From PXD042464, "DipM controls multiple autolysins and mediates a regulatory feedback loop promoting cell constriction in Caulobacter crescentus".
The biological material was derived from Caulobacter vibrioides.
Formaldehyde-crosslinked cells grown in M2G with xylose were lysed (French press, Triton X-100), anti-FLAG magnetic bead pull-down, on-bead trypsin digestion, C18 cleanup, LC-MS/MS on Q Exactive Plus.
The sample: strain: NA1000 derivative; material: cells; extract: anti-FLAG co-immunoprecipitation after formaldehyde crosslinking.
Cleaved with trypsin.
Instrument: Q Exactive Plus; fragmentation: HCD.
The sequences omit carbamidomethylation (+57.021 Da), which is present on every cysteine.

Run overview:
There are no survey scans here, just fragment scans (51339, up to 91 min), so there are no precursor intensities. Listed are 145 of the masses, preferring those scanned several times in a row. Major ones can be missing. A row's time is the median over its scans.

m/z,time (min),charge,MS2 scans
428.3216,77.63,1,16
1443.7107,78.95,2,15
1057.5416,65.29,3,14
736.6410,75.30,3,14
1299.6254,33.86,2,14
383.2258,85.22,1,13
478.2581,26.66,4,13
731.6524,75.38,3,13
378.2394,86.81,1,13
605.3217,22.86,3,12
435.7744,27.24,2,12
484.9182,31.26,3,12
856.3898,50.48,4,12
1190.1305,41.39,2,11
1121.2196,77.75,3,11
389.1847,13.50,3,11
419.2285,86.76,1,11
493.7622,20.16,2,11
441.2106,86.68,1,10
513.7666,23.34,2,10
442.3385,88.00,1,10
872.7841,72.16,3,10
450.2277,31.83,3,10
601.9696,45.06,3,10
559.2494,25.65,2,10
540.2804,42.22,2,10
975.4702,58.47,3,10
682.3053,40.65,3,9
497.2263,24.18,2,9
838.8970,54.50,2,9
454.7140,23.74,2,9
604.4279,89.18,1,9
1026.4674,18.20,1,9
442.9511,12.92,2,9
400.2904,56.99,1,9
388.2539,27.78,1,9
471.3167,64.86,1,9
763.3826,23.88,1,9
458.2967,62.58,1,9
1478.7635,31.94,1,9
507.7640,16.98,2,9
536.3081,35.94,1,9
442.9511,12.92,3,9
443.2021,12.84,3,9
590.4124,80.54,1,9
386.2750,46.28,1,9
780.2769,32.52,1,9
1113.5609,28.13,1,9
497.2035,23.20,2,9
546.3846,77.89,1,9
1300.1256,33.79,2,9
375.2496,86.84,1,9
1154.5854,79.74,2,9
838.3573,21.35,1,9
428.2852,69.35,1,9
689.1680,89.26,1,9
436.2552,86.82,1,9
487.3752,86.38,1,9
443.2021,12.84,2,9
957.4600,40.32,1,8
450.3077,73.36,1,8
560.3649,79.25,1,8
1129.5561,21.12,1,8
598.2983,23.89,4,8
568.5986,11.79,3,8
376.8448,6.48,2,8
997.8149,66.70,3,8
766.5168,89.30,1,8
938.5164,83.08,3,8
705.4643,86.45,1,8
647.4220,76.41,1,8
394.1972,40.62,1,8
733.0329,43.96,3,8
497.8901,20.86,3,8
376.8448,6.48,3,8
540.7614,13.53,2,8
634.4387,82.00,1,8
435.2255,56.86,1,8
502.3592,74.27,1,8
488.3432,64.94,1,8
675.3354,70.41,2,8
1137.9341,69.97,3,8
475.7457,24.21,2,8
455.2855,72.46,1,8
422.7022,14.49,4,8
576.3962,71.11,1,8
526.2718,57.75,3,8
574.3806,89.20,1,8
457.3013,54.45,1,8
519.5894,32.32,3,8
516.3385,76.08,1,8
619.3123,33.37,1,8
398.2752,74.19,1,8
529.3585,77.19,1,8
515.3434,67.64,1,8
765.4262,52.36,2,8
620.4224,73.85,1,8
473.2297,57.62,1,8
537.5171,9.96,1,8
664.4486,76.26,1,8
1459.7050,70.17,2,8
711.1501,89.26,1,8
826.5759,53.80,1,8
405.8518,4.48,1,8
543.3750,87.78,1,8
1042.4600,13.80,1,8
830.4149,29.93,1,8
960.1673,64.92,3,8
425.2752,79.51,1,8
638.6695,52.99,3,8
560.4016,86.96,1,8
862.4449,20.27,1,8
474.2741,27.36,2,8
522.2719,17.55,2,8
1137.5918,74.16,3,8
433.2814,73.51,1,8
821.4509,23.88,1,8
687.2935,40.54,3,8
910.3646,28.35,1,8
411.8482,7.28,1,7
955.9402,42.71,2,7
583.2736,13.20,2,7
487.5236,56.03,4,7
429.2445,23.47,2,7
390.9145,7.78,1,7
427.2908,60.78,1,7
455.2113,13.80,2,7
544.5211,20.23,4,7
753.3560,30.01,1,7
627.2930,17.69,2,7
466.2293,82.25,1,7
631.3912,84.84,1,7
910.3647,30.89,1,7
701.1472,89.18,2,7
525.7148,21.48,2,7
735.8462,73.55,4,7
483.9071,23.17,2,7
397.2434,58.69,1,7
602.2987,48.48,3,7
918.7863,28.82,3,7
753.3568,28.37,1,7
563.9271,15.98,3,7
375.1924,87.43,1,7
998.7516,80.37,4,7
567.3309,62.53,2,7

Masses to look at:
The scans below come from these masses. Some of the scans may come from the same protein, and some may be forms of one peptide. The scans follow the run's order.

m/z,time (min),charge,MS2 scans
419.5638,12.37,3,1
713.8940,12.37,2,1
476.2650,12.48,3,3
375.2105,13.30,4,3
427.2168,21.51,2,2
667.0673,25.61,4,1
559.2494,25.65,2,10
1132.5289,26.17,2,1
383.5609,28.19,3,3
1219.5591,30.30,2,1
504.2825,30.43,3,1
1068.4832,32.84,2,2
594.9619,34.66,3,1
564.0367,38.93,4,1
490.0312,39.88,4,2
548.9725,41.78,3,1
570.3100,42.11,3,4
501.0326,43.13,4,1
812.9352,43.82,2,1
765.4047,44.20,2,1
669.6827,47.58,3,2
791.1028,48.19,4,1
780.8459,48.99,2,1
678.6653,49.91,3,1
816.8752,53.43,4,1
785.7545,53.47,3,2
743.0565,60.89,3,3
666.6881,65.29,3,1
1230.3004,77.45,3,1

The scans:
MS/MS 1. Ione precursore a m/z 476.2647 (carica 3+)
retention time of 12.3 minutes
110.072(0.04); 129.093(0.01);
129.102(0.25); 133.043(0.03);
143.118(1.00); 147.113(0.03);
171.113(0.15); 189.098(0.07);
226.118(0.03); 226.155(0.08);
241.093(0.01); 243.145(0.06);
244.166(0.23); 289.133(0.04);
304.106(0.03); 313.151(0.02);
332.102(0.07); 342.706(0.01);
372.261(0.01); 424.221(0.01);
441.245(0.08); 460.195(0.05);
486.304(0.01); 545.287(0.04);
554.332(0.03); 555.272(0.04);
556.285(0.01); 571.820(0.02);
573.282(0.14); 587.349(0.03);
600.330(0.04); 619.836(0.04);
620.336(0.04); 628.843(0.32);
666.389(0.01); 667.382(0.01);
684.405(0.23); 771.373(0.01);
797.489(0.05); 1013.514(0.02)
Assigned peaks: 143.118 [a2] | 628.843 [y12++] | 129.102 [y1-H2O] | 244.166 [y2] | 684.405 [y6] | 171.113 [b2] | 441.245 [PTNK internal] | 226.155 [y2-H2O] | 332.102 [GGGC internal] | 243.145 [NK internal] | 797.489 [y7] | 620.336 [y12-H2O++ M+1] | 600.330 [y11++] | 289.133 [CK internal] | 619.836 [y12-H2O++] | 147.113 [y1] | 587.349 [y5] | 133.043 [C(cam) immonium] | 571.820 [y10++] | 313.151 [PTN internal] | 666.389 [y6-H2O] | 486.304 [y4] | 372.261 [y3] | 667.382 [y6-NH3] | 342.706 [y6++]
Call: GIGGGCKLPTNKPK
Reliability: 0.99
From: Uncharacterized protein (CCNA_00398, A0A0H3C6R0)

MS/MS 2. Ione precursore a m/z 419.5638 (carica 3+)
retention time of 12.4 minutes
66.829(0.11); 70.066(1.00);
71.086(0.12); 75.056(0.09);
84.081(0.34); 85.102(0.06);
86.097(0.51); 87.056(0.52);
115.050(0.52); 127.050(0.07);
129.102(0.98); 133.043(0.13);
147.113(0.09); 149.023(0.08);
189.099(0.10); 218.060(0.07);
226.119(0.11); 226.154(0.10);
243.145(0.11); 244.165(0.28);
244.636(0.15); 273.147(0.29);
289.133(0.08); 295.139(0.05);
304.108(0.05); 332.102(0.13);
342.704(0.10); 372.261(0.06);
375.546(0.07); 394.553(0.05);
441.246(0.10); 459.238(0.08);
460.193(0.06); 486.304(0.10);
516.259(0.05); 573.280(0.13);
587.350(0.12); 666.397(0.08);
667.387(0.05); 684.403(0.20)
Relative to scan 1, this peptide measures about 170.10 Da lighter. Recurring here: scan 1's y1, y2, y3, y4, y5, y6 and y6++.
Assigned peaks: 70.066 [P immonium] | 129.102 [y1-H2O] | 87.056 [a2] | 115.050 [b2] | 86.097 [L/I immonium] | 84.081 [K-NH3 immonium] | 244.165 [y2] | 684.403 [y6] | 573.280 [b6] | 332.102 [b4] | 133.043 [C(cam) immonium] | 587.350 [y5] | 243.145 [NK internal] | 441.246 [PTNK internal] | 342.704 [y6++] | 486.304 [y4] | 226.154 [y2-H2O] | 147.113 [y1] | 459.238 [GCKL internal] | 666.397 [y6-H2O] | 289.133 [CK internal] | 218.060 [GC internal] | 372.261 [y3] | 460.193 [b5] | 304.108 [a4]
Call: GGGCKLPTNKPK
Reliability: 0.99
From: Uncharacterized protein (CCNA_00398, A0A0H3C6R0)

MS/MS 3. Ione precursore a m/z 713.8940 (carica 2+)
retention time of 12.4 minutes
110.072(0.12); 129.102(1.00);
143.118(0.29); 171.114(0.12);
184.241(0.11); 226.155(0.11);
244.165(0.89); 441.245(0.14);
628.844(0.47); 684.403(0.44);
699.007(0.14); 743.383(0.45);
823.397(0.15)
The same neutral mass as scan 1, at another charge and at about the same time. The peaks in common include that scan's b2, y2, y6 and y12++.
Assigned peaks: 129.102 [y1-H2O] | 244.165 [y2] | 628.844 [y12++] | 743.383 [b8] | 684.403 [y6] | 143.118 [a2] | 823.397 [b9-NH3] | 441.245 [PTNK internal] | 171.114 [b2] | 226.155 [y2-H2O]
Call: GIGGGCKLPTNKPK
Reliability: 0.60
From: Uncharacterized protein (CCNA_00398, A0A0H3C6R0), if the peptide is right

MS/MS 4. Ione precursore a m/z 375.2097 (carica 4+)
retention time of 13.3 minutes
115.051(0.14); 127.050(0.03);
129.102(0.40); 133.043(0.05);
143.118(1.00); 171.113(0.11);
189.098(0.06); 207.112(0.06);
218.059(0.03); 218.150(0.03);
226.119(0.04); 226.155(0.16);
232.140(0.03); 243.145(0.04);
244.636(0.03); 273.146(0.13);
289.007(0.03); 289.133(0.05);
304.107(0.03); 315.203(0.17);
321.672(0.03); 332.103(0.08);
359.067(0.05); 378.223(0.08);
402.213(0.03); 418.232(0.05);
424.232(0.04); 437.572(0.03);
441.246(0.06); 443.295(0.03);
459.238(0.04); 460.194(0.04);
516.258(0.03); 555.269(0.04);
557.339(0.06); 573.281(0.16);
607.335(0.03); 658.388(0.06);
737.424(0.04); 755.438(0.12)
Relative to scan 1, this peptide measures about 71.04 Da heavier. Shared peaks include that scan's b2. Shifted by that mass: that scan's y1 to 218.150 (y2 here), y2 to 315.203 (y3 here), y3 to 443.295 (y4 here), y4 to 557.339 (y5 here), y5 to 658.388 (y6 here).
Assigned peaks: 143.118 [a2] | 315.203 [y3] | 226.155 [KP internal] | 115.051 [GG internal] | 755.438 [y7] | 171.113 [b2] | 378.223 [y7++] | 332.103 [GGGC internal] | 658.388 [y6] | 441.246 [PTNK internal] | 557.339 [y5] | 133.043 [C(cam) immonium] | 289.133 [CK internal] | 459.238 [GCKL internal] | 737.424 [y7-H2O] | 243.145 [NK internal] | 424.232 [y12+++] | 443.295 [y4] | 402.213 [CKL internal] | 607.335 [y11++] | 218.150 [y2] | 218.059 [GC internal]
Call: GIGGGCKLPTNKPKA
Reliability: 0.99
From: Uncharacterized protein (CCNA_00398, A0A0H3C6R0)

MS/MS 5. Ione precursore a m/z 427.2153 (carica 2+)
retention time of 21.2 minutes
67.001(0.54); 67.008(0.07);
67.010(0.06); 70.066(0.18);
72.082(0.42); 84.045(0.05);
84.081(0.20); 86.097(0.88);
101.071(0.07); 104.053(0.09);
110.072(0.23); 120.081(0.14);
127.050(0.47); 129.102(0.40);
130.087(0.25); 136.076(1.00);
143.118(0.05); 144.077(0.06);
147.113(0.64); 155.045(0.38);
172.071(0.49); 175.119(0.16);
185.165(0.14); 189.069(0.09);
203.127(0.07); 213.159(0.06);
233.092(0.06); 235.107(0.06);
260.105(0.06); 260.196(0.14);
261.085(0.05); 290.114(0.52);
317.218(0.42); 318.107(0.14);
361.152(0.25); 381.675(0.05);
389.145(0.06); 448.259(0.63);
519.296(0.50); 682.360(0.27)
Assigned peaks: 136.076 [Y immonium] | 86.097 [L/I immonium] | 147.113 [y1] | 448.259 [y4] | 519.296 [y5] | 172.071 [b2] | 317.218 [y3] | 129.102 [y1-H2O] | 155.045 [b2-NH3] | 682.360 [y6] | 130.087 [y1-NH3] | 84.081 [K-NH3 immonium] | 260.196 [y2] | 318.107 [b3-NH3] | 189.069 [MG internal] | 104.053 [M immonium] | 235.107 [YA internal] | 260.105 [AMG internal] | 389.145 [b4-NH3] | 144.077 [a2]
Call: GNYAMGLK
Reliability: 0.99
From: Large ribosomal subunit protein uL5 (rplE, B8H4E6)

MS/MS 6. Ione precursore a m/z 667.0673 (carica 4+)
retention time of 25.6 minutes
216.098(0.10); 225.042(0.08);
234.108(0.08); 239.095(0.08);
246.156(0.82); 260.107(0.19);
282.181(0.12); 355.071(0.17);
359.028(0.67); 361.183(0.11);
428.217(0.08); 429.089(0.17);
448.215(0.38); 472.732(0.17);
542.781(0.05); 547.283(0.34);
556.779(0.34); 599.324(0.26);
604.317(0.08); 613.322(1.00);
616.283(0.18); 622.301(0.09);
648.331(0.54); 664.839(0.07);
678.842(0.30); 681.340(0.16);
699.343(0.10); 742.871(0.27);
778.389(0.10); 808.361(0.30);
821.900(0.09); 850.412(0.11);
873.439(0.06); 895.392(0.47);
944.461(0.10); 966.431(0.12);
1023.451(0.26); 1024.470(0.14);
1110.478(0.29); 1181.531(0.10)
Assigned peaks: 613.322 [b12++] | 246.156 [y2] | 648.331 [y6] | 895.392 [y8] | 448.215 [y4] | 556.779 [b11++] | 547.283 [y5] | 808.361 [y7] | 678.842 [b13++] | 1110.478 [y11] | 742.871 [b14++] | 1023.451 [y10] | 260.107 [MQ internal] | 616.283 [b6] | 472.732 [b9++] | 282.181 [PAI internal] | 966.431 [y9] | 361.183 [y3] | 850.412 [b17++] | 778.389 [b15++] | 1181.531 [y12] | 216.098 [y4-NH3++] | 944.461 [b9] | 821.900 [b16++] | 604.317 [b12-H2O++]
Call: AREAGMKEAPAIMQASGASCTVSDAR
Reliability: 0.99
From: Uncharacterized protein (CCNA_00398, A0A0H3C6R0)

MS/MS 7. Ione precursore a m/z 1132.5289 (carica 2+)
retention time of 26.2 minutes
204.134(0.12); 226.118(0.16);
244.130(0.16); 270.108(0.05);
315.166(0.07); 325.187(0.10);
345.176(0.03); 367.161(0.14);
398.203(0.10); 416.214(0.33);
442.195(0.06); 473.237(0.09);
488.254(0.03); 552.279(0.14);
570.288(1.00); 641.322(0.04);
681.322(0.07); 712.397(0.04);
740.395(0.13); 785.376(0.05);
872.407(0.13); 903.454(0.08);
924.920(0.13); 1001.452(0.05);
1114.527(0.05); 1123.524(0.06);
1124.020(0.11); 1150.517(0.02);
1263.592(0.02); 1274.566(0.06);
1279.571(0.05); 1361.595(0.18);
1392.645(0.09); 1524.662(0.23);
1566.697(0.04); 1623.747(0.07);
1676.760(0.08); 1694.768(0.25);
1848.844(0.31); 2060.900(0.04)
Assigned peaks: 570.288 [y6] | 416.214 [b4] | 1848.844 [b17] | 1694.768 [b15] | 1524.662 [y14] | 1361.595 [y13] | 244.130 [b2] | 226.118 [b2-H2O] | 552.279 [y6-H2O] | 367.161 [PGPD internal] | 740.395 [b7] | 872.407 [y9] | 924.920 [b17++] | 204.134 [y2] | 1124.020 [precursor-NH3++] | 325.187 [PQV internal] | 398.203 [b4-H2O] | 473.237 [y5] | 1392.645 [b12] | 903.454 [b8] | 1676.760 [b15-H2O] | 1623.747 [y15] | 681.322 [y7-NH3] | 1123.524 [precursor-H2O++] | 1274.566 [y12] | 1114.527 [y11] | 1001.452 [y10] | 785.376 [y8] | 270.108 [GPD internal] | 2060.900 [b19] | 1566.697 [b14] | 712.397 [a7] | 641.322 [b6] | 345.176 [b3] | 1150.517 [b10] | 1263.592 [b11]
Call: KDTAPQVYSCLESSQPGPDGK
Reliability: 0.99
From: Uncharacterized protein (CCNA_00398, A0A0H3C6R0)

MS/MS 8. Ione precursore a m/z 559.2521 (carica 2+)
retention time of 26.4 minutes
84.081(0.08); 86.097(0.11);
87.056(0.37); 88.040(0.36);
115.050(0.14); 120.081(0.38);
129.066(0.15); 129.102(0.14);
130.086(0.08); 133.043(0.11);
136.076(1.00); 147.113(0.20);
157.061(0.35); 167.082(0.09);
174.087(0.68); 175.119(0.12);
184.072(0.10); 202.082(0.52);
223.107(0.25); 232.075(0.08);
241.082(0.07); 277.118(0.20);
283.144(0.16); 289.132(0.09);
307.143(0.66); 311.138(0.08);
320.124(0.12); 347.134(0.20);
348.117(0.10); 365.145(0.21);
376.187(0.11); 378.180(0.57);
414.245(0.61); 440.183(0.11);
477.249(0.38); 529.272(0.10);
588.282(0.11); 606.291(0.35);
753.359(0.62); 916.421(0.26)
Assigned peaks: 136.076 [Y immonium] | 174.087 [a2] | 307.143 [y2] | 753.359 [y6] | 378.180 [y3] | 202.082 [b2] | 477.249 [y4] | 120.081 [F immonium] | 87.056 [a1] | 606.291 [y5] | 916.421 [y7] | 365.145 [b3] | 277.118 [FE internal] | 147.113 [y1] | 347.134 [b3-H2O] | 283.144 [YF-CO internal] | 129.102 [y1-H2O] | 588.282 [y5-H2O] | 133.043 [C(cam) immonium] | 376.187 [FEV internal] | 440.183 [YFE internal] | 184.072 [b2-H2O] | 348.117 [b3-NH3] | 289.132 [y2-H2O] | 130.086 [y1-NH3] | 232.075 [AC internal] | 84.081 [K-NH3 immonium] | 311.138 [YF internal]
Call: NSYFEVACK
Reliability: 0.99
From: Uncharacterized protein (CCNA_00398, A0A0H3C6R0)

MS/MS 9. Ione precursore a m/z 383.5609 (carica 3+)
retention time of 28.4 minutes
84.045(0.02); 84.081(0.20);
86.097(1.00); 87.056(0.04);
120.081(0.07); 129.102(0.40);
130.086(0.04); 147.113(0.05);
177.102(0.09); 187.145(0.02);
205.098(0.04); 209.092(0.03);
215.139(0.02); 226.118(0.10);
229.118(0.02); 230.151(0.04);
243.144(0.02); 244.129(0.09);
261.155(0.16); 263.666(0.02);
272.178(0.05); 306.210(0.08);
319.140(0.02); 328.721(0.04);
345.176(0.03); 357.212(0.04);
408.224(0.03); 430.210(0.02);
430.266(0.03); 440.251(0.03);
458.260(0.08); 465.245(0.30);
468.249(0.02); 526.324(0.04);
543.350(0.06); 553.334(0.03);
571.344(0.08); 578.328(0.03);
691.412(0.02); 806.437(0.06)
Assigned peaks: 86.097 [L/I immonium] | 129.102 [y1-H2O] | 465.245 [y4] | 84.081 [K-NH3 immonium] | 261.155 [y2] | 177.102 [GF-CO internal] | 244.129 [y2-NH3] | 458.260 [b4] | 571.344 [b5] | 120.081 [F immonium] | 543.350 [a5] | 806.437 [y7] | 147.113 [y1] | 205.098 [GF internal] | 87.056 [N immonium] | 130.086 [y1-NH3] | 230.151 [TK internal] | 357.212 [KDL internal] | 553.334 [b5-H2O] | 578.328 [y5] | 408.224 [y3] | 345.176 [TKD internal] | 440.251 [b4-H2O] | 430.266 [a4] | 187.145 [a2] | 215.139 [b2] | 243.144 [y2-H2O] | 691.412 [y6] | 229.118 [DL internal] | 319.140 [GFN internal]
Call: LTKDLIGFNK
Reliability: 0.99
From: Uncharacterized protein (CCNA_00398, A0A0H3C6R0)

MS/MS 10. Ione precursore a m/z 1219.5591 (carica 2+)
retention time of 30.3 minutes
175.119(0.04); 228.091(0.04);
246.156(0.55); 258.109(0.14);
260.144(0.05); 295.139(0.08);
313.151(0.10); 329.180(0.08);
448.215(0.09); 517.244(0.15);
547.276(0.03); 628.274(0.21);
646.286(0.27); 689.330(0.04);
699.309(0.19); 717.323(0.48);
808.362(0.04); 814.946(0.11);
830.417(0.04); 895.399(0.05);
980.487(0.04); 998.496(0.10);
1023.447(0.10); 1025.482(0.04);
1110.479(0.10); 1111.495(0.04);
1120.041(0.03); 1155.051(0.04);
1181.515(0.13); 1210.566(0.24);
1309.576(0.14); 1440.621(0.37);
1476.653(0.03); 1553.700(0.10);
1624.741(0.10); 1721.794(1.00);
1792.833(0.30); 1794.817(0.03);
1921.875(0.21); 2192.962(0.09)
Compared with scan 6, this peptide measures about 227.14 Da lighter. Recurring here: that scan's y2, y4, y7, y8, y10, y11 and y12. Moved by the same mass: that scan's b9 to 717.323 (b7 here).
Assigned peaks: 1721.794 [y17] | 246.156 [y2] | 717.323 [b7] | 1440.621 [y14] | 1792.833 [y18] | 646.286 [b6] | 628.274 [b6-H2O] | 1921.875 [y19] | 699.309 [b7-H2O] | 517.244 [b5] | 258.109 [b3] | 1309.576 [y13] | 1181.515 [y12] | 998.496 [b10] | 1110.479 [y11] | 1553.700 [y15] | 1624.741 [y16] | 1023.447 [y10] | 2192.962 [b22] | 448.215 [y4] | 329.180 [KEA internal] | 260.144 [MK internal] | 895.399 [y8] | 1025.482 [y20++] | 175.119 [y1] | 980.487 [b10-H2O] | 689.330 [a7] | 808.362 [y7]
Call: EAGMKEAPAIMQASGASCTVSDAR
Reliability: 0.99
From: Uncharacterized protein (CCNA_00398, A0A0H3C6R0)

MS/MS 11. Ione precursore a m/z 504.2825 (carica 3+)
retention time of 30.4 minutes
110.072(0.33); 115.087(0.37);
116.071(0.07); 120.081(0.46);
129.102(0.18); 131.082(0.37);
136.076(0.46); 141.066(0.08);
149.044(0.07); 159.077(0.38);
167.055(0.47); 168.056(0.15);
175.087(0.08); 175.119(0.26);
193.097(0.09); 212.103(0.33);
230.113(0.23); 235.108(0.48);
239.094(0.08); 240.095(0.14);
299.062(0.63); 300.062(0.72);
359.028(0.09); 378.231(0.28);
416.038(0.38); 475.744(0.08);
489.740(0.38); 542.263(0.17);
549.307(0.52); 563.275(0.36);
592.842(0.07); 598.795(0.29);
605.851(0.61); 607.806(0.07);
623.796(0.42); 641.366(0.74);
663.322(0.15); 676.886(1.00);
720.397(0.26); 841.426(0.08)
Assigned peaks: 676.886 [y12++] | 641.366 [b7] | 605.851 [y10++] | 549.307 [y9++] | 159.077 [b2] | 131.082 [a2] | 212.103 [b3-H2O] | 378.231 [y6++] | 720.397 [y13++] | 230.113 [b3] | 141.066 [b2-H2O] | 116.071 [y1]
Call: ASAAIQVDRDIVRP
Reliability: 0.99
From: Tat pathway signal sequence domain protein (CCNA_01424, A0A0H3C6H8)

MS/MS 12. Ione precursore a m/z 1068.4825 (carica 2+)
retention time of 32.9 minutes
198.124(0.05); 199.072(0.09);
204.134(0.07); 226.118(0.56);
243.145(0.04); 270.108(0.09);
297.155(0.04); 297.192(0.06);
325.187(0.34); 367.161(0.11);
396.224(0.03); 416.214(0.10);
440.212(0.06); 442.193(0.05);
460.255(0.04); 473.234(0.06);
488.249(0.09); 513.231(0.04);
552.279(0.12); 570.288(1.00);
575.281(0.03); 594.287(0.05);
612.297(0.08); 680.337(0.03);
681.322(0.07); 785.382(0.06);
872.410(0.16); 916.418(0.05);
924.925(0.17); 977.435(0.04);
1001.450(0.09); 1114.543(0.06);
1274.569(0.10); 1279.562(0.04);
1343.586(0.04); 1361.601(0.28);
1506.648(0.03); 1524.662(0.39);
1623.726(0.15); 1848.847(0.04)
Relative to scan 7, this peptide measures about 128.09 Da lighter. The peaks in common include scan 7's y8, y9, y10, y11, y12, y13, y14 and y15. Shifted by that mass: that scan's b6 to 513.231 (b5 here), b7 to 612.297 (b6 here).
Assigned peaks: 570.288 [y6] | 226.118 [PQ internal] | 1524.662 [y14] | 325.187 [PQV internal] | 1361.601 [y13] | 924.925 [y17++] | 872.410 [y9] | 1623.726 [y15] | 552.279 [y6-H2O] | 367.161 [b4-H2O] | 416.214 [y4] | 1274.569 [y12] | 1001.450 [y10] | 270.108 [b3-H2O] | 199.072 [b2-H2O] | 488.249 [PQVY internal] | 612.297 [b6] | 681.322 [y7-NH3] | 204.134 [y2] | 1114.543 [y11] | 785.382 [y8] | 473.234 [y5] | 916.418 [y17-NH3++] | 198.124 [PQ-CO internal] | 594.287 [b6-H2O] | 513.231 [b5] | 1848.847 [y17] | 297.155 [APQ internal] | 1343.586 [y13-H2O] | 1506.648 [y14-H2O] | 396.224 [APQV internal] | 680.337 [y7-H2O] | 575.281 [PQVYS internal]
Call: DTAPQVYSCLESSQPGPDGK
Reliability: 0.99
From: Uncharacterized protein (CCNA_00398, A0A0H3C6R0)

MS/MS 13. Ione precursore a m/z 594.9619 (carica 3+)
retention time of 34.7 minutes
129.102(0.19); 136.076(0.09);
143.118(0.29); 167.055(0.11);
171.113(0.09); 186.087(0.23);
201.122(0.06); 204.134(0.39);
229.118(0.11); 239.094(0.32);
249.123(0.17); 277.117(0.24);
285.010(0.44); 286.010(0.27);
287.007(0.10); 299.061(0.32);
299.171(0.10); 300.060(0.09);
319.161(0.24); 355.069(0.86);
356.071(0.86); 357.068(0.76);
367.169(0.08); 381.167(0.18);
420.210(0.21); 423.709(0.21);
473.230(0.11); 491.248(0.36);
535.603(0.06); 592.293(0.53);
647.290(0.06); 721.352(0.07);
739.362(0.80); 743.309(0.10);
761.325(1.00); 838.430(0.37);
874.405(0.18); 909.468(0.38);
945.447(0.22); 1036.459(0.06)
Assigned peaks: 761.325 [b8] | 739.362 [y7] | 592.293 [y6] | 204.134 [y2] | 909.468 [y9] | 838.430 [y8] | 491.248 [y5] | 143.118 [GI-CO internal] | 319.161 [y3] | 945.447 [b10] | 420.210 [y4] | 129.102 [y1-H2O] | 381.167 [b8++] | 874.405 [b9] | 249.123 [FT internal] | 473.230 [b10++] | 299.171 [GGIA internal] | 743.309 [b8-H2O] | 171.113 [GI internal] | 721.352 [y7-H2O]
Call: CKGSDVGGIAVFTATDGK
Reliability: 0.99
From: Uncharacterized protein (CCNA_00398, A0A0H3C6R0)

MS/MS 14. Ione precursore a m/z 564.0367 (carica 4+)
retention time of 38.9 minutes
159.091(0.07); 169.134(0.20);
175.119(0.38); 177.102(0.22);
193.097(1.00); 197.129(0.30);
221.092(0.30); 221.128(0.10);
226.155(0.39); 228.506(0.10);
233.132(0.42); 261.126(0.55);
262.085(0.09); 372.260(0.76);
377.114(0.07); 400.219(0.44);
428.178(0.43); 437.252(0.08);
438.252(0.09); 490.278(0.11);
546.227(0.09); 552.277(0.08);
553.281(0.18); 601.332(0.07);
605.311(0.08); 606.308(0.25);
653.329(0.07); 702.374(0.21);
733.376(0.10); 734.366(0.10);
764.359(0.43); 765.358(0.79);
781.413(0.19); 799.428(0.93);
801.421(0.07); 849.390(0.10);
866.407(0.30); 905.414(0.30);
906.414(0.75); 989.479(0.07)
Assigned peaks: 799.428 [y7] | 372.260 [y3] | 400.219 [y7++] | 428.178 [PTND internal] | 702.374 [y6] | 781.413 [y7-H2O] | 377.114 [TCD internal] | 601.332 [y5] | 653.329 [PTNDPK internal]
Call: AGFTCDVEKYGLLPTNDPKK
Reliability: 0.60
From: Uncharacterized protein (CCNA_00398, A0A0H3C6R0), if the peptide is right

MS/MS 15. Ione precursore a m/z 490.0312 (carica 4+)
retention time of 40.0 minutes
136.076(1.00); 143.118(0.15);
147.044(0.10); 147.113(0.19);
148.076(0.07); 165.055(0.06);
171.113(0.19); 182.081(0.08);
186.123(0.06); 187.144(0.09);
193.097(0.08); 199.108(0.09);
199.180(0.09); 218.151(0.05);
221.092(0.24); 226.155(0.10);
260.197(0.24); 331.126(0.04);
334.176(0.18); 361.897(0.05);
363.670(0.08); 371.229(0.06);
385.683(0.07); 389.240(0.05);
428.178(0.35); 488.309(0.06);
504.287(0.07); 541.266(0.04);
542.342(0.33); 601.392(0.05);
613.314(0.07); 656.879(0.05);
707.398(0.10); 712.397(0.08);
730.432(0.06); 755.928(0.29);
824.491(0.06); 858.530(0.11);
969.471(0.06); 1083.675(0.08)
Assigned peaks: 136.076 [Y immonium] | 428.178 [PTND internal] | 542.342 [y9++] | 755.928 [y13++] | 260.197 [y2] | 221.092 [b2] | 171.113 [GL internal] | 147.113 [y1] | 334.176 [b3] | 143.118 [GL-CO internal] | 858.530 [y7] | 226.155 [PK internal] | 707.398 [y12++] | 199.108 [PT internal] | 1083.675 [y9] | 193.097 [a2] | 504.287 [y13+++] | 730.432 [y6] | 488.309 [y4] | 371.229 [y3-H2O] | 656.879 [y11++] | 389.240 [y3] | 361.897 [y9+++] | 601.392 [y5] | 331.126 [TND internal]
Call: YGLLPTNDPKKEIVELK
Reliability: 0.99
From: Uncharacterized protein (CCNA_00398, A0A0H3C6R0)

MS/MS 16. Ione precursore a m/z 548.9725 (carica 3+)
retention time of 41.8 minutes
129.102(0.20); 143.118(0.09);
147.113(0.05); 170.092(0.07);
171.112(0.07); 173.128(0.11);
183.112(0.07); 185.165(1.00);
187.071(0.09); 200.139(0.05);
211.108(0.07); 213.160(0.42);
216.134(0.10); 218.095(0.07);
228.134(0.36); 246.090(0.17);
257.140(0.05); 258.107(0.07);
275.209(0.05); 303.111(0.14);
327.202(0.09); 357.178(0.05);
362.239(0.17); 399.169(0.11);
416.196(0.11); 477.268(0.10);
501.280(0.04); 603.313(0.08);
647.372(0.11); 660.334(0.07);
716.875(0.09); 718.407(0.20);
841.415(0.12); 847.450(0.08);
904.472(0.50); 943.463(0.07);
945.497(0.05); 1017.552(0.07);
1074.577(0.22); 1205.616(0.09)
Assigned peaks: 185.165 [a2] | 904.472 [y9] | 213.160 [b2] | 228.134 [LN internal] | 1074.577 [y11] | 129.102 [y1-H2O] | 718.407 [y7] | 246.090 [NM internal] | 362.239 [y3] | 303.111 [NMG internal] | 647.372 [y6] | 416.196 [LNMG internal] | 477.268 [y4] | 216.134 [SK internal] | 143.118 [GI-CO internal] | 716.875 [y14++] | 1205.616 [y12] | 187.071 [GE internal] | 327.202 [VLN internal] | 603.313 [y12++] | 847.450 [y8] | 171.112 [GI internal] | 258.107 [GEA internal] | 1017.552 [y10] | 218.095 [NM-CO internal] | 660.334 [y13++] | 147.113 [y1] | 275.209 [y2] | 357.178 [GIGE internal] | 200.139 [LN-CO internal]
Call: IVLNMGIGEAVADSKK
Reliability: 0.99
From: Large ribosomal subunit protein uL5 (rplE, B8H4E6)

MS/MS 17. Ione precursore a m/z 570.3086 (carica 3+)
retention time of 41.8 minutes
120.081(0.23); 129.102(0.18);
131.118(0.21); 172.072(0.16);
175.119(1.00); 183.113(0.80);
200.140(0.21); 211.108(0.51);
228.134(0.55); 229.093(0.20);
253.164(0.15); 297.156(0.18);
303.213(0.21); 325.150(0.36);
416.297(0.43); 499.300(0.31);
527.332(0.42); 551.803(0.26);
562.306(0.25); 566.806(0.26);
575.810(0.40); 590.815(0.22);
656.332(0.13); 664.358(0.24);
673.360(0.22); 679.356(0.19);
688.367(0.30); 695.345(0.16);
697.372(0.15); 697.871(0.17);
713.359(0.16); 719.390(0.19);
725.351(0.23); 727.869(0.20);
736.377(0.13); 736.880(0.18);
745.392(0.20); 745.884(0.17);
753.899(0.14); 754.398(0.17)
Assigned peaks: no ion series assigned
Call: unknown

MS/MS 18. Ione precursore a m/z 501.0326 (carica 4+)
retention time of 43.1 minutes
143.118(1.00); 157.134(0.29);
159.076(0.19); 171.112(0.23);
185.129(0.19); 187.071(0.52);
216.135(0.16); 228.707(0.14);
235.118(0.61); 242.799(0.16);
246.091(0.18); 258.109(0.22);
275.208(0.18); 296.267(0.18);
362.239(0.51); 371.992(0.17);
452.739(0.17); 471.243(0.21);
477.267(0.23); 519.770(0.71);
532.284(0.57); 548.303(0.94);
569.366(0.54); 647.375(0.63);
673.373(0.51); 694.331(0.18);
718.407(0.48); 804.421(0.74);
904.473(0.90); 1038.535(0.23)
Compared with scan 16, this peptide measures about 356.21 Da heavier. Shared peaks include scan 16's y2, y3, y4, y6, y7 and y9. Shifted by that mass: scan 16's b2 to 569.366 (b5 here).
Assigned peaks: 548.303 [y5] | 904.473 [y9] | 647.375 [y6] | 569.366 [b5] | 362.239 [y3] | 718.407 [y7] | 477.267 [y4] | 258.109 [GEA internal] | 275.208 [y2] | 452.739 [y9++]
Call: LDKIVLNMGIGEAVADSKK
Reliability: 0.90
From: Large ribosomal subunit protein uL5 (rplE, B8H4E6)

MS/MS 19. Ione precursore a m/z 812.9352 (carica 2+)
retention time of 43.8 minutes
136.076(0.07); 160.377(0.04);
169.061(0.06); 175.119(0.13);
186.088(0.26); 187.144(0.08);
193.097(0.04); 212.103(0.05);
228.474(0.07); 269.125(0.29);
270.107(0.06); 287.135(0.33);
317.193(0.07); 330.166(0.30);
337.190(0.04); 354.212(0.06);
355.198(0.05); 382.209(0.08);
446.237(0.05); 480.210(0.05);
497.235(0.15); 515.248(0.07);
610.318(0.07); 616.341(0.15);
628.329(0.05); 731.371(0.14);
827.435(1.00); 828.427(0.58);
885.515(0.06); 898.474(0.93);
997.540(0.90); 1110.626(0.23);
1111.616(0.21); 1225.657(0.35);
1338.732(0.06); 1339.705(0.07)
Assigned peaks: 827.435 [y8] | 898.474 [y9] | 997.540 [y10] | 1225.657 [y12] | 287.135 [b3] | 330.166 [TLD internal] | 269.125 [b3-H2O] | 186.088 [b2] | 1110.626 [y11] | 616.341 [y6] | 497.235 [b5-H2O] | 175.119 [y1] | 382.209 [b4-H2O] | 317.193 [y3] | 515.248 [b5] | 610.318 [b6-H2O] | 1338.732 [y13] | 169.061 [b2-NH3] | 270.107 [b3-NH3] | 212.103 [PN internal] | 446.237 [y4] | 628.329 [b6]
Call: GQTLDIVAPNGLEAAR
Reliability: 0.99
From: Probable cytosol aminopeptidase (pepA, Q9A7M9)

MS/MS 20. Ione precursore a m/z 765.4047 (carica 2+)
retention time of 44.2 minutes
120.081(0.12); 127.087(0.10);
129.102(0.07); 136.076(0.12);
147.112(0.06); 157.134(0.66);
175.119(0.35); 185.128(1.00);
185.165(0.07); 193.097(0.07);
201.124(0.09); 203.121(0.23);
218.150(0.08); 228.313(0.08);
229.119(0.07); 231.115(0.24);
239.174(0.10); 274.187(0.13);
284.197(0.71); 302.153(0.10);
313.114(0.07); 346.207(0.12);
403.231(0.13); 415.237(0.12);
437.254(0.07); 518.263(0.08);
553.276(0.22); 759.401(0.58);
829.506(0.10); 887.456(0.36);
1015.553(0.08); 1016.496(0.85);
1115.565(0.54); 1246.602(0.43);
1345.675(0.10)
Assigned peaks: 185.128 [b2] | 1016.496 [y9] | 284.197 [b3] | 157.134 [a2] | 759.401 [y7] | 1115.565 [y10] | 1246.602 [y11] | 887.456 [y8] | 175.119 [y1] | 231.115 [VM internal] | 203.121 [VM-CO internal] | 274.187 [y2] | 403.231 [y3] | 415.237 [b4] | 1345.675 [y12] | 302.153 [AVM internal] | 201.124 [VE-CO internal] | 518.263 [y4] | 229.119 [VE internal]
Call: LAVMVEQGALDEVR
Reliability: 0.99
From: tRNA dimethylallyltransferase (miaA, B8GXU1)

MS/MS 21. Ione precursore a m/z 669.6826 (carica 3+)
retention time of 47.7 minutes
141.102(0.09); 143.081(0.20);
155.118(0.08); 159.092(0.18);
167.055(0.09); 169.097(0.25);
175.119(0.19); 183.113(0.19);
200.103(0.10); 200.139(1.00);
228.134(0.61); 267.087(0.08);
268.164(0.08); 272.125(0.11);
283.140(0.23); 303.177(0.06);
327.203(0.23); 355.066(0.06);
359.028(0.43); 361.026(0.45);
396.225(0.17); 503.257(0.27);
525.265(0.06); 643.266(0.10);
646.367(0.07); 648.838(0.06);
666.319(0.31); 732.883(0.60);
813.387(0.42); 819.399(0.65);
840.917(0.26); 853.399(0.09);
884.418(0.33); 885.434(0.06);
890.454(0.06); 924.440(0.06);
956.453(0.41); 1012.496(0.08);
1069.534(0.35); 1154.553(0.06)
Assigned peaks: 200.139 [a2] | 819.399 [y7] | 228.134 [b2] | 732.883 [y13++] | 956.453 [y8] | 1069.534 [y9] | 840.917 [y15++] | 169.097 [PA internal] | 327.203 [b3] | 283.140 [PAN internal] | 143.081 [AA internal] | 175.119 [y1] | 396.225 [b4-H2O] | 141.102 [PA-CO internal] | 646.367 [PANILH internal] | 525.265 [b5-H2O] | 648.838 [y11++] | 890.454 [y16++]
Call: NLVSEPANILHPEEFAAR
Reliability: 0.90
From: Probable cytosol aminopeptidase (pepA, Q9A7M9)

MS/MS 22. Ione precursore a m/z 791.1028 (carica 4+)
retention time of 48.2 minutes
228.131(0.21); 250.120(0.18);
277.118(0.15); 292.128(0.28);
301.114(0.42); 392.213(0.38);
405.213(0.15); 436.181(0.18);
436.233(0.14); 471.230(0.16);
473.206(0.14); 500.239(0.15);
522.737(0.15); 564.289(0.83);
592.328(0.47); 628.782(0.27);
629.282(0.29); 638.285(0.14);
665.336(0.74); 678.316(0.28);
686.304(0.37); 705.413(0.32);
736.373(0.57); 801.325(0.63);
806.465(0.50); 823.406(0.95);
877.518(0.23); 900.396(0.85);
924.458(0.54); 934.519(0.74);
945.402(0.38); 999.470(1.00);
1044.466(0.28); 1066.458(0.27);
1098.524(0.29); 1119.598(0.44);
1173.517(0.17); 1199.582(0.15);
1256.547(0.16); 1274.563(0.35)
Assigned peaks: 823.406 [y8] | 564.289 [y5] | 665.336 [y6] | 736.373 [y7] | 924.458 [y9] | 301.114 [b3] | 405.213 [IYQ internal] | 436.233 [y3]
Call: ADNYFEVACDDGKGYIYQQTSATGAFNR
Reliability: 0.90
From: Uncharacterized protein (CCNA_00398, A0A0H3C6R0)

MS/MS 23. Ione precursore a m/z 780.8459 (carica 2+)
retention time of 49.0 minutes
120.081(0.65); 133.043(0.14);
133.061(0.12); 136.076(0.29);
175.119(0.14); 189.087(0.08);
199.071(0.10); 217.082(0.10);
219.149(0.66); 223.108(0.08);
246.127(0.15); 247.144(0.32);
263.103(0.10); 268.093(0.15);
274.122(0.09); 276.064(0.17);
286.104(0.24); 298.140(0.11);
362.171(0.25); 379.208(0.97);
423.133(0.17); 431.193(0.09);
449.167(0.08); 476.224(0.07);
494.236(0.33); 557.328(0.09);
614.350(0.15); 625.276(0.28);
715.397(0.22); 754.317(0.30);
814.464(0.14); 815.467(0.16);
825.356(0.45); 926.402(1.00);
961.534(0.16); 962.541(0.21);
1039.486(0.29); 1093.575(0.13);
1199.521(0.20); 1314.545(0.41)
Assigned peaks: 926.402 [y8] | 379.208 [y3] | 219.149 [a2] | 120.081 [F immonium] | 825.356 [y7] | 1314.545 [y11] | 494.236 [y4] | 247.144 [b2] | 754.317 [y6] | 1039.486 [y9] | 625.276 [y5] | 362.171 [b3] | 1199.521 [y10] | 423.133 [FDC internal] | 276.064 [DC internal] | 246.127 [CL-CO internal] | 133.043 [C(cam) immonium] | 175.119 [y1] | 263.103 [FD internal] | 274.122 [CL internal] | 476.224 [y4-H2O]
Call: VFDCLTAEMN(+0.98)GFR
Reliability: 0.99
From: Uncharacterized protein (CCNA_00398, A0A0H3C6R0)

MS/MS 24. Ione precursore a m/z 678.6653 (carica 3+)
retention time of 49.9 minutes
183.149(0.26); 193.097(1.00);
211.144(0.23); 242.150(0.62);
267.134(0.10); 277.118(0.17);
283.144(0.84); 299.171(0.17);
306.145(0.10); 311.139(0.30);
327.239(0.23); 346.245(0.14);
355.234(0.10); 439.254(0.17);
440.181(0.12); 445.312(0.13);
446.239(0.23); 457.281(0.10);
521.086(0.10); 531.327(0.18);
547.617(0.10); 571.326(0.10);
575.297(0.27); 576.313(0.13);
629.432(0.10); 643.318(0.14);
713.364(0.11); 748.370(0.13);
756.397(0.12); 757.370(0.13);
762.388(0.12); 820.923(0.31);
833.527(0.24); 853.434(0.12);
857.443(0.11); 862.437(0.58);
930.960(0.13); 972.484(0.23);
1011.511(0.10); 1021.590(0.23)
Assigned peaks: 283.144 [a2] | 862.437 [y16++] | 311.139 [b2] | 833.527 [y8] | 1021.590 [y10] | 346.245 [y3] | 445.312 [y4] | 748.370 [y14++] | 853.434 [y16-H2O++] | 440.181 [b3] | 355.234 [ALVA internal] | 629.432 [y6]
Call: YFEVACNEGMGFALVAKK
Reliability: 0.90
From: Uncharacterized protein (CCNA_00398, A0A0H3C6R0)

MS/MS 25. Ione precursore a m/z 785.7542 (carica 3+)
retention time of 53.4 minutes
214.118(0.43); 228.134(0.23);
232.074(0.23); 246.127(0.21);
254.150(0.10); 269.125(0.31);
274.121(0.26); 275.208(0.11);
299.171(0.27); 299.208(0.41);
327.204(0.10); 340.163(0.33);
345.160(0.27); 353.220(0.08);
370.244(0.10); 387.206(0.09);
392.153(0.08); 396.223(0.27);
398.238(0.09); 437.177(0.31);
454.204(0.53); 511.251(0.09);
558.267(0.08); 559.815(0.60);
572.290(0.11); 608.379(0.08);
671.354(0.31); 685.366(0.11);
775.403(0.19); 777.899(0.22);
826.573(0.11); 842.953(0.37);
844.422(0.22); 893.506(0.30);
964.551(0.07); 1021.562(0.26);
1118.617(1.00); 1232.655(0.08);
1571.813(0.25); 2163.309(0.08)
Assigned peaks: 1118.617 [y11] | 559.815 [y11++] | 454.204 [PGNAN internal] | 214.118 [b3] | 299.208 [a4] | 842.953 [y17++] | 340.163 [PGNA internal] | 671.354 [b7] | 269.125 [PGN internal] | 893.506 [y8] | 345.160 [LAC internal] | 299.171 [GGLA internal] | 396.223 [PGAGL internal] | 1021.562 [y10] | 274.121 [CI internal] | 1571.813 [y16] | 232.074 [AC internal] | 228.134 [GGL internal] | 777.899 [y16-NH3++] | 246.127 [CI-CO internal] | 275.208 [y2] | 327.204 [b4] | 370.244 [a5] | 511.251 [PGAGLD internal] | 398.238 [b5] | 387.206 [CIL internal] | 1232.655 [y12] | 608.379 [y5] | 558.267 [b6] | 964.551 [y9]
Call: VGGLACILPGNANPGAGLDAYVKK
Reliability: 0.99
From: Uncharacterized protein (CCNA_00398, A0A0H3C6R0)

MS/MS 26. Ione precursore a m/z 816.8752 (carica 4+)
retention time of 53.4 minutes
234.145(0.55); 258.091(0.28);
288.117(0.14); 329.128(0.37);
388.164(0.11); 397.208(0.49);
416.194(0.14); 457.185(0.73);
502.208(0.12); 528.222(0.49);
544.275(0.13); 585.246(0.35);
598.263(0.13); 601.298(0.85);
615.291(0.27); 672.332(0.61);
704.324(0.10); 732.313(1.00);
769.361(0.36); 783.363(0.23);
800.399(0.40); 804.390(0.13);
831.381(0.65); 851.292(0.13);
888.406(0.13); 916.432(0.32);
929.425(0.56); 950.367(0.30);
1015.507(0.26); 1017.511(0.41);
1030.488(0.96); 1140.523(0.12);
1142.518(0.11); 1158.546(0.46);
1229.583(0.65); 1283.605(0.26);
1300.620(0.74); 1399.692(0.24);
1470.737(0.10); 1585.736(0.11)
Assigned peaks: 1030.488 [y9] | 601.298 [y5] | 1300.620 [y12] | 457.185 [PCAQ internal] | 1229.583 [y11] | 672.332 [y6] | 929.425 [y8] | 234.145 [y2] | 397.208 [y3] | 528.222 [PCAQA internal] | 1158.546 [y10] | 800.399 [y7] | 329.128 [PCA internal] | 769.361 [b8] | 585.246 [PCAQAG internal] | 916.432 [b9] | 258.091 [PC internal] | 615.291 [y11++] | 1283.605 [y12-NH3] | 1015.507 [b10] | 1399.692 [y13] | 783.363 [y7-NH3] | 288.117 [TDA internal] | 544.275 [y4] | 1140.523 [y10-H2O] | 1585.736 [y15] | 1470.737 [y14]
Call: AIPCAQAGFVGGGCTMTDAVAAQTEQAGFYSK
Reliability: 0.99
From: Uncharacterized protein (CCNA_00398, A0A0H3C6R0)

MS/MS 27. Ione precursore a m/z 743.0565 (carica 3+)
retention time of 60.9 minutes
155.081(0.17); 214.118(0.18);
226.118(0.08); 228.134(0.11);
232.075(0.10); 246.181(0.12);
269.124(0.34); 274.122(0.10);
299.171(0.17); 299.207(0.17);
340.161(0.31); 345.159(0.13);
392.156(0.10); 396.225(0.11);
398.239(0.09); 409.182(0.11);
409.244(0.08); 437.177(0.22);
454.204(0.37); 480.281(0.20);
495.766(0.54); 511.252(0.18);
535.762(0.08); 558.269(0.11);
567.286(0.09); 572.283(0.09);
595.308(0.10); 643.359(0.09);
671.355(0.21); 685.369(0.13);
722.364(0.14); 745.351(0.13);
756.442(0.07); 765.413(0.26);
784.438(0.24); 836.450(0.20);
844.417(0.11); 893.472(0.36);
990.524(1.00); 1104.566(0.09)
Compared with scan 25, the neutral mass is about 128.09 Da lighter. The peaks in common include scan 25's b3, b5, b6 and b7. Moved by the same mass: that scan's y5 to 480.281 (y4 here), y8 to 765.413 (y7 here), y9 to 836.450 (y8 here), y10 to 893.472 (y9 here), y11 to 990.524 (y10 here).
Assigned peaks: 990.524 [y10] | 495.766 [y10++] | 454.204 [PGNAN internal] | 893.472 [y9] | 269.124 [PGN internal] | 340.161 [PGNA internal] | 765.413 [y7] | 784.438 [b8] | 671.355 [b7] | 836.450 [y8] | 480.281 [y4] | 214.118 [b3] | 511.252 [PGAGLD internal] | 299.171 [GGLA internal] | 155.081 [PG internal] | 722.364 [y15++] | 345.159 [LAC internal] | 246.181 [y2] | 396.225 [PGAGL internal] | 228.134 [GGL internal] | 558.269 [b6] | 274.122 [CI internal] | 595.308 [y5] | 232.075 [AC internal] | 643.359 [a7] | 1104.566 [y11] | 398.239 [b5] | 409.244 [y3] | 226.118 [PGA internal] | 756.442 [a8]
Call: VGGLACILPGNANPGAGLDAYVK
Reliability: 0.99
From: Uncharacterized protein (CCNA_00398, A0A0H3C6R0)

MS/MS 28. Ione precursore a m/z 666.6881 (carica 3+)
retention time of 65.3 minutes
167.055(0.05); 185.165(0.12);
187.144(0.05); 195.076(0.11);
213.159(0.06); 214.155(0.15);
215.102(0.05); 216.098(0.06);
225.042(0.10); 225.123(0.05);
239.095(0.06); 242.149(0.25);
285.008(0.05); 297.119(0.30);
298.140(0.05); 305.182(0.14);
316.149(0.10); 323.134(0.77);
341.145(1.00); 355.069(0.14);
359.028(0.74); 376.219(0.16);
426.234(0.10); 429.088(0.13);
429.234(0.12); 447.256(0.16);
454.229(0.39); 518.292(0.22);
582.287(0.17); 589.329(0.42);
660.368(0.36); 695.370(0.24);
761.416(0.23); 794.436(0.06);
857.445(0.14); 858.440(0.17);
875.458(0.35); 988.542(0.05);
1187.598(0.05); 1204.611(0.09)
Assigned peaks: 341.145 [b3] | 323.134 [b3-H2O] | 589.329 [y7] | 454.229 [b4] | 660.368 [y8] | 875.458 [y10] | 242.149 [QL internal] | 695.370 [b6] | 761.416 [y9] | 518.292 [y6] | 582.287 [b5] | 376.219 [y4] | 447.256 [y5] | 214.155 [QL-CO internal] | 857.445 [y10-H2O] | 305.182 [y3] | 185.165 [IV-CO internal] | 429.234 [IVDT internal] | 195.076 [b2-H2O] | 426.234 [a4] | 316.149 [VDT internal] | 1204.611 [y13] | 794.436 [b7] | 213.159 [IV internal] | 216.098 [NT internal] | 215.102 [VD internal] | 298.140 [VDT-H2O internal] | 1187.598 [y13-NH3] | 988.542 [y11]
Call: (-17.03)-QTQLQIVDTLNTAAAAAGTK
Reliability: 0.99
From: Uncharacterized protein (CCNA_00398, A0A0H3C6R0)

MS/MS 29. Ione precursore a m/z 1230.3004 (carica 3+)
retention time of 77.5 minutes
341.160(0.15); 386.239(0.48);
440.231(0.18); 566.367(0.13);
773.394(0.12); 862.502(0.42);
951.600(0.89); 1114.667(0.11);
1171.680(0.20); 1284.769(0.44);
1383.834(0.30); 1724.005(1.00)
Assigned peaks: 1724.005 [y17] | 951.600 [y10] | 386.239 [y4] | 1284.769 [y13] | 862.502 [y17++] | 1383.834 [y14] | 1171.680 [y12] | 440.231 [PGWV internal] | 341.160 [PGW internal] | 566.367 [PIGVAK internal] | 1114.667 [y11]
Call: IIGSTDTEGFIEVACSDGLPGWVLGYPIGVAKPAAK
Reliability: 0.60
From: Uncharacterized protein (CCNA_00398, A0A0H3C6R0), if the peptide is right

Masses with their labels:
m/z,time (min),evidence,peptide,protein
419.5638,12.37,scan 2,GGGCKLPTNKPK,Uncharacterized protein (A0A0H3C6R0)
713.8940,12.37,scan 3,GIGGGCKLPTNKPK (uncertain),"Uncharacterized protein (A0A0H3C6R0), if the peptide is right"
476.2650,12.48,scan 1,GIGGGCKLPTNKPK,Uncharacterized protein (A0A0H3C6R0)
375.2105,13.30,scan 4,GIGGGCKLPTNKPKA,Uncharacterized protein (A0A0H3C6R0)
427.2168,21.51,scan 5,GNYAMGLK,rplE
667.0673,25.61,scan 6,AREAGMKEAPAIMQASGASCTVSDAR,Uncharacterized protein (A0A0H3C6R0)
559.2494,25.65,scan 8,NSYFEVACK,Uncharacterized protein (A0A0H3C6R0)
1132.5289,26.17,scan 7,KDTAPQVYSCLESSQPGPDGK,Uncharacterized protein (A0A0H3C6R0)
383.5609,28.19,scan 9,LTKDLIGFNK,Uncharacterized protein (A0A0H3C6R0)
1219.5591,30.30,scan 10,EAGMKEAPAIMQASGASCTVSDAR,Uncharacterized protein (A0A0H3C6R0)
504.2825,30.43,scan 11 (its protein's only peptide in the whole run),ASAAIQVDRDIVRP,Tat pathway signal sequence domain protein (A0A0H3C6H8) (rests on one peptide)
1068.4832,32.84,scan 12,DTAPQVYSCLESSQPGPDGK,Uncharacterized protein (A0A0H3C6R0)
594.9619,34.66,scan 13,CKGSDVGGIAVFTATDGK,Uncharacterized protein (A0A0H3C6R0)
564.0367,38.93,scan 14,AGFTCDVEKYGLLPTNDPKK (uncertain),"Uncharacterized protein (A0A0H3C6R0), if the peptide is right"
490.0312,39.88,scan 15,YGLLPTNDPKKEIVELK,Uncharacterized protein (A0A0H3C6R0)
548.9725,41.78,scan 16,IVLNMGIGEAVADSKK,rplE
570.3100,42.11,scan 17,unlabelled,-
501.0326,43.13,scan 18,LDKIVLNMGIGEAVADSKK,rplE
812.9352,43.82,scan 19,GQTLDIVAPNGLEAAR,pepA
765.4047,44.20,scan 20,LAVMVEQGALDEVR,miaA
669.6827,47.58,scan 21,NLVSEPANILHPEEFAAR,pepA
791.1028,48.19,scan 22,ADNYFEVACDDGKGYIYQQTSATGAFNR,Uncharacterized protein (A0A0H3C6R0)
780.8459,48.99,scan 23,VFDCLTAEMN(+0.98)GFR,Uncharacterized protein (A0A0H3C6R0)
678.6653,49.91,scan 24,YFEVACNEGMGFALVAKK,Uncharacterized protein (A0A0H3C6R0)
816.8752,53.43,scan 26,AIPCAQAGFVGGGCTMTDAVAAQTEQAGFYSK,Uncharacterized protein (A0A0H3C6R0)
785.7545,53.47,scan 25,VGGLACILPGNANPGAGLDAYVKK,Uncharacterized protein (A0A0H3C6R0)
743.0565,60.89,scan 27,VGGLACILPGNANPGAGLDAYVK,Uncharacterized protein (A0A0H3C6R0)
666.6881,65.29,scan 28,(-17.03)-QTQLQIVDTLNTAAAAAGTK,Uncharacterized protein (A0A0H3C6R0)
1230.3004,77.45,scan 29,IIGSTDTEGFIEVACSDGLPGWVLGYPIGVAKPAAK (uncertain),"Uncharacterized protein (A0A0H3C6R0), if the peptide is right"

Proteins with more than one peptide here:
- Scans 1, 2, 4, 6, 7, 8, 9, 10, 12, 13, 15, 22, 23, 24, 25, 26, 27 and 28: 18 peptides of Uncharacterized protein (CCNA_00398, A0A0H3C6R0). These scans cover residues 42-67, 79-140, 159-167, 208-227, 241-300, 314-361, 374-383 and 438-452 of its 452 residues. Scans 3, 14 and 29 may belong here too.
- Scans 5, 16 and 18: 3 peptides of Large ribosomal subunit protein uL5 (rplE, B8H4E6). These scans cover residues 37-55 and 132-139 of its 185 residues.
- Scans 19 and 21: 2 peptides of Probable cytosol aminopeptidase (pepA, Q9A7M9). These scans cover residues 57-72 and 180-197 of its 493 residues.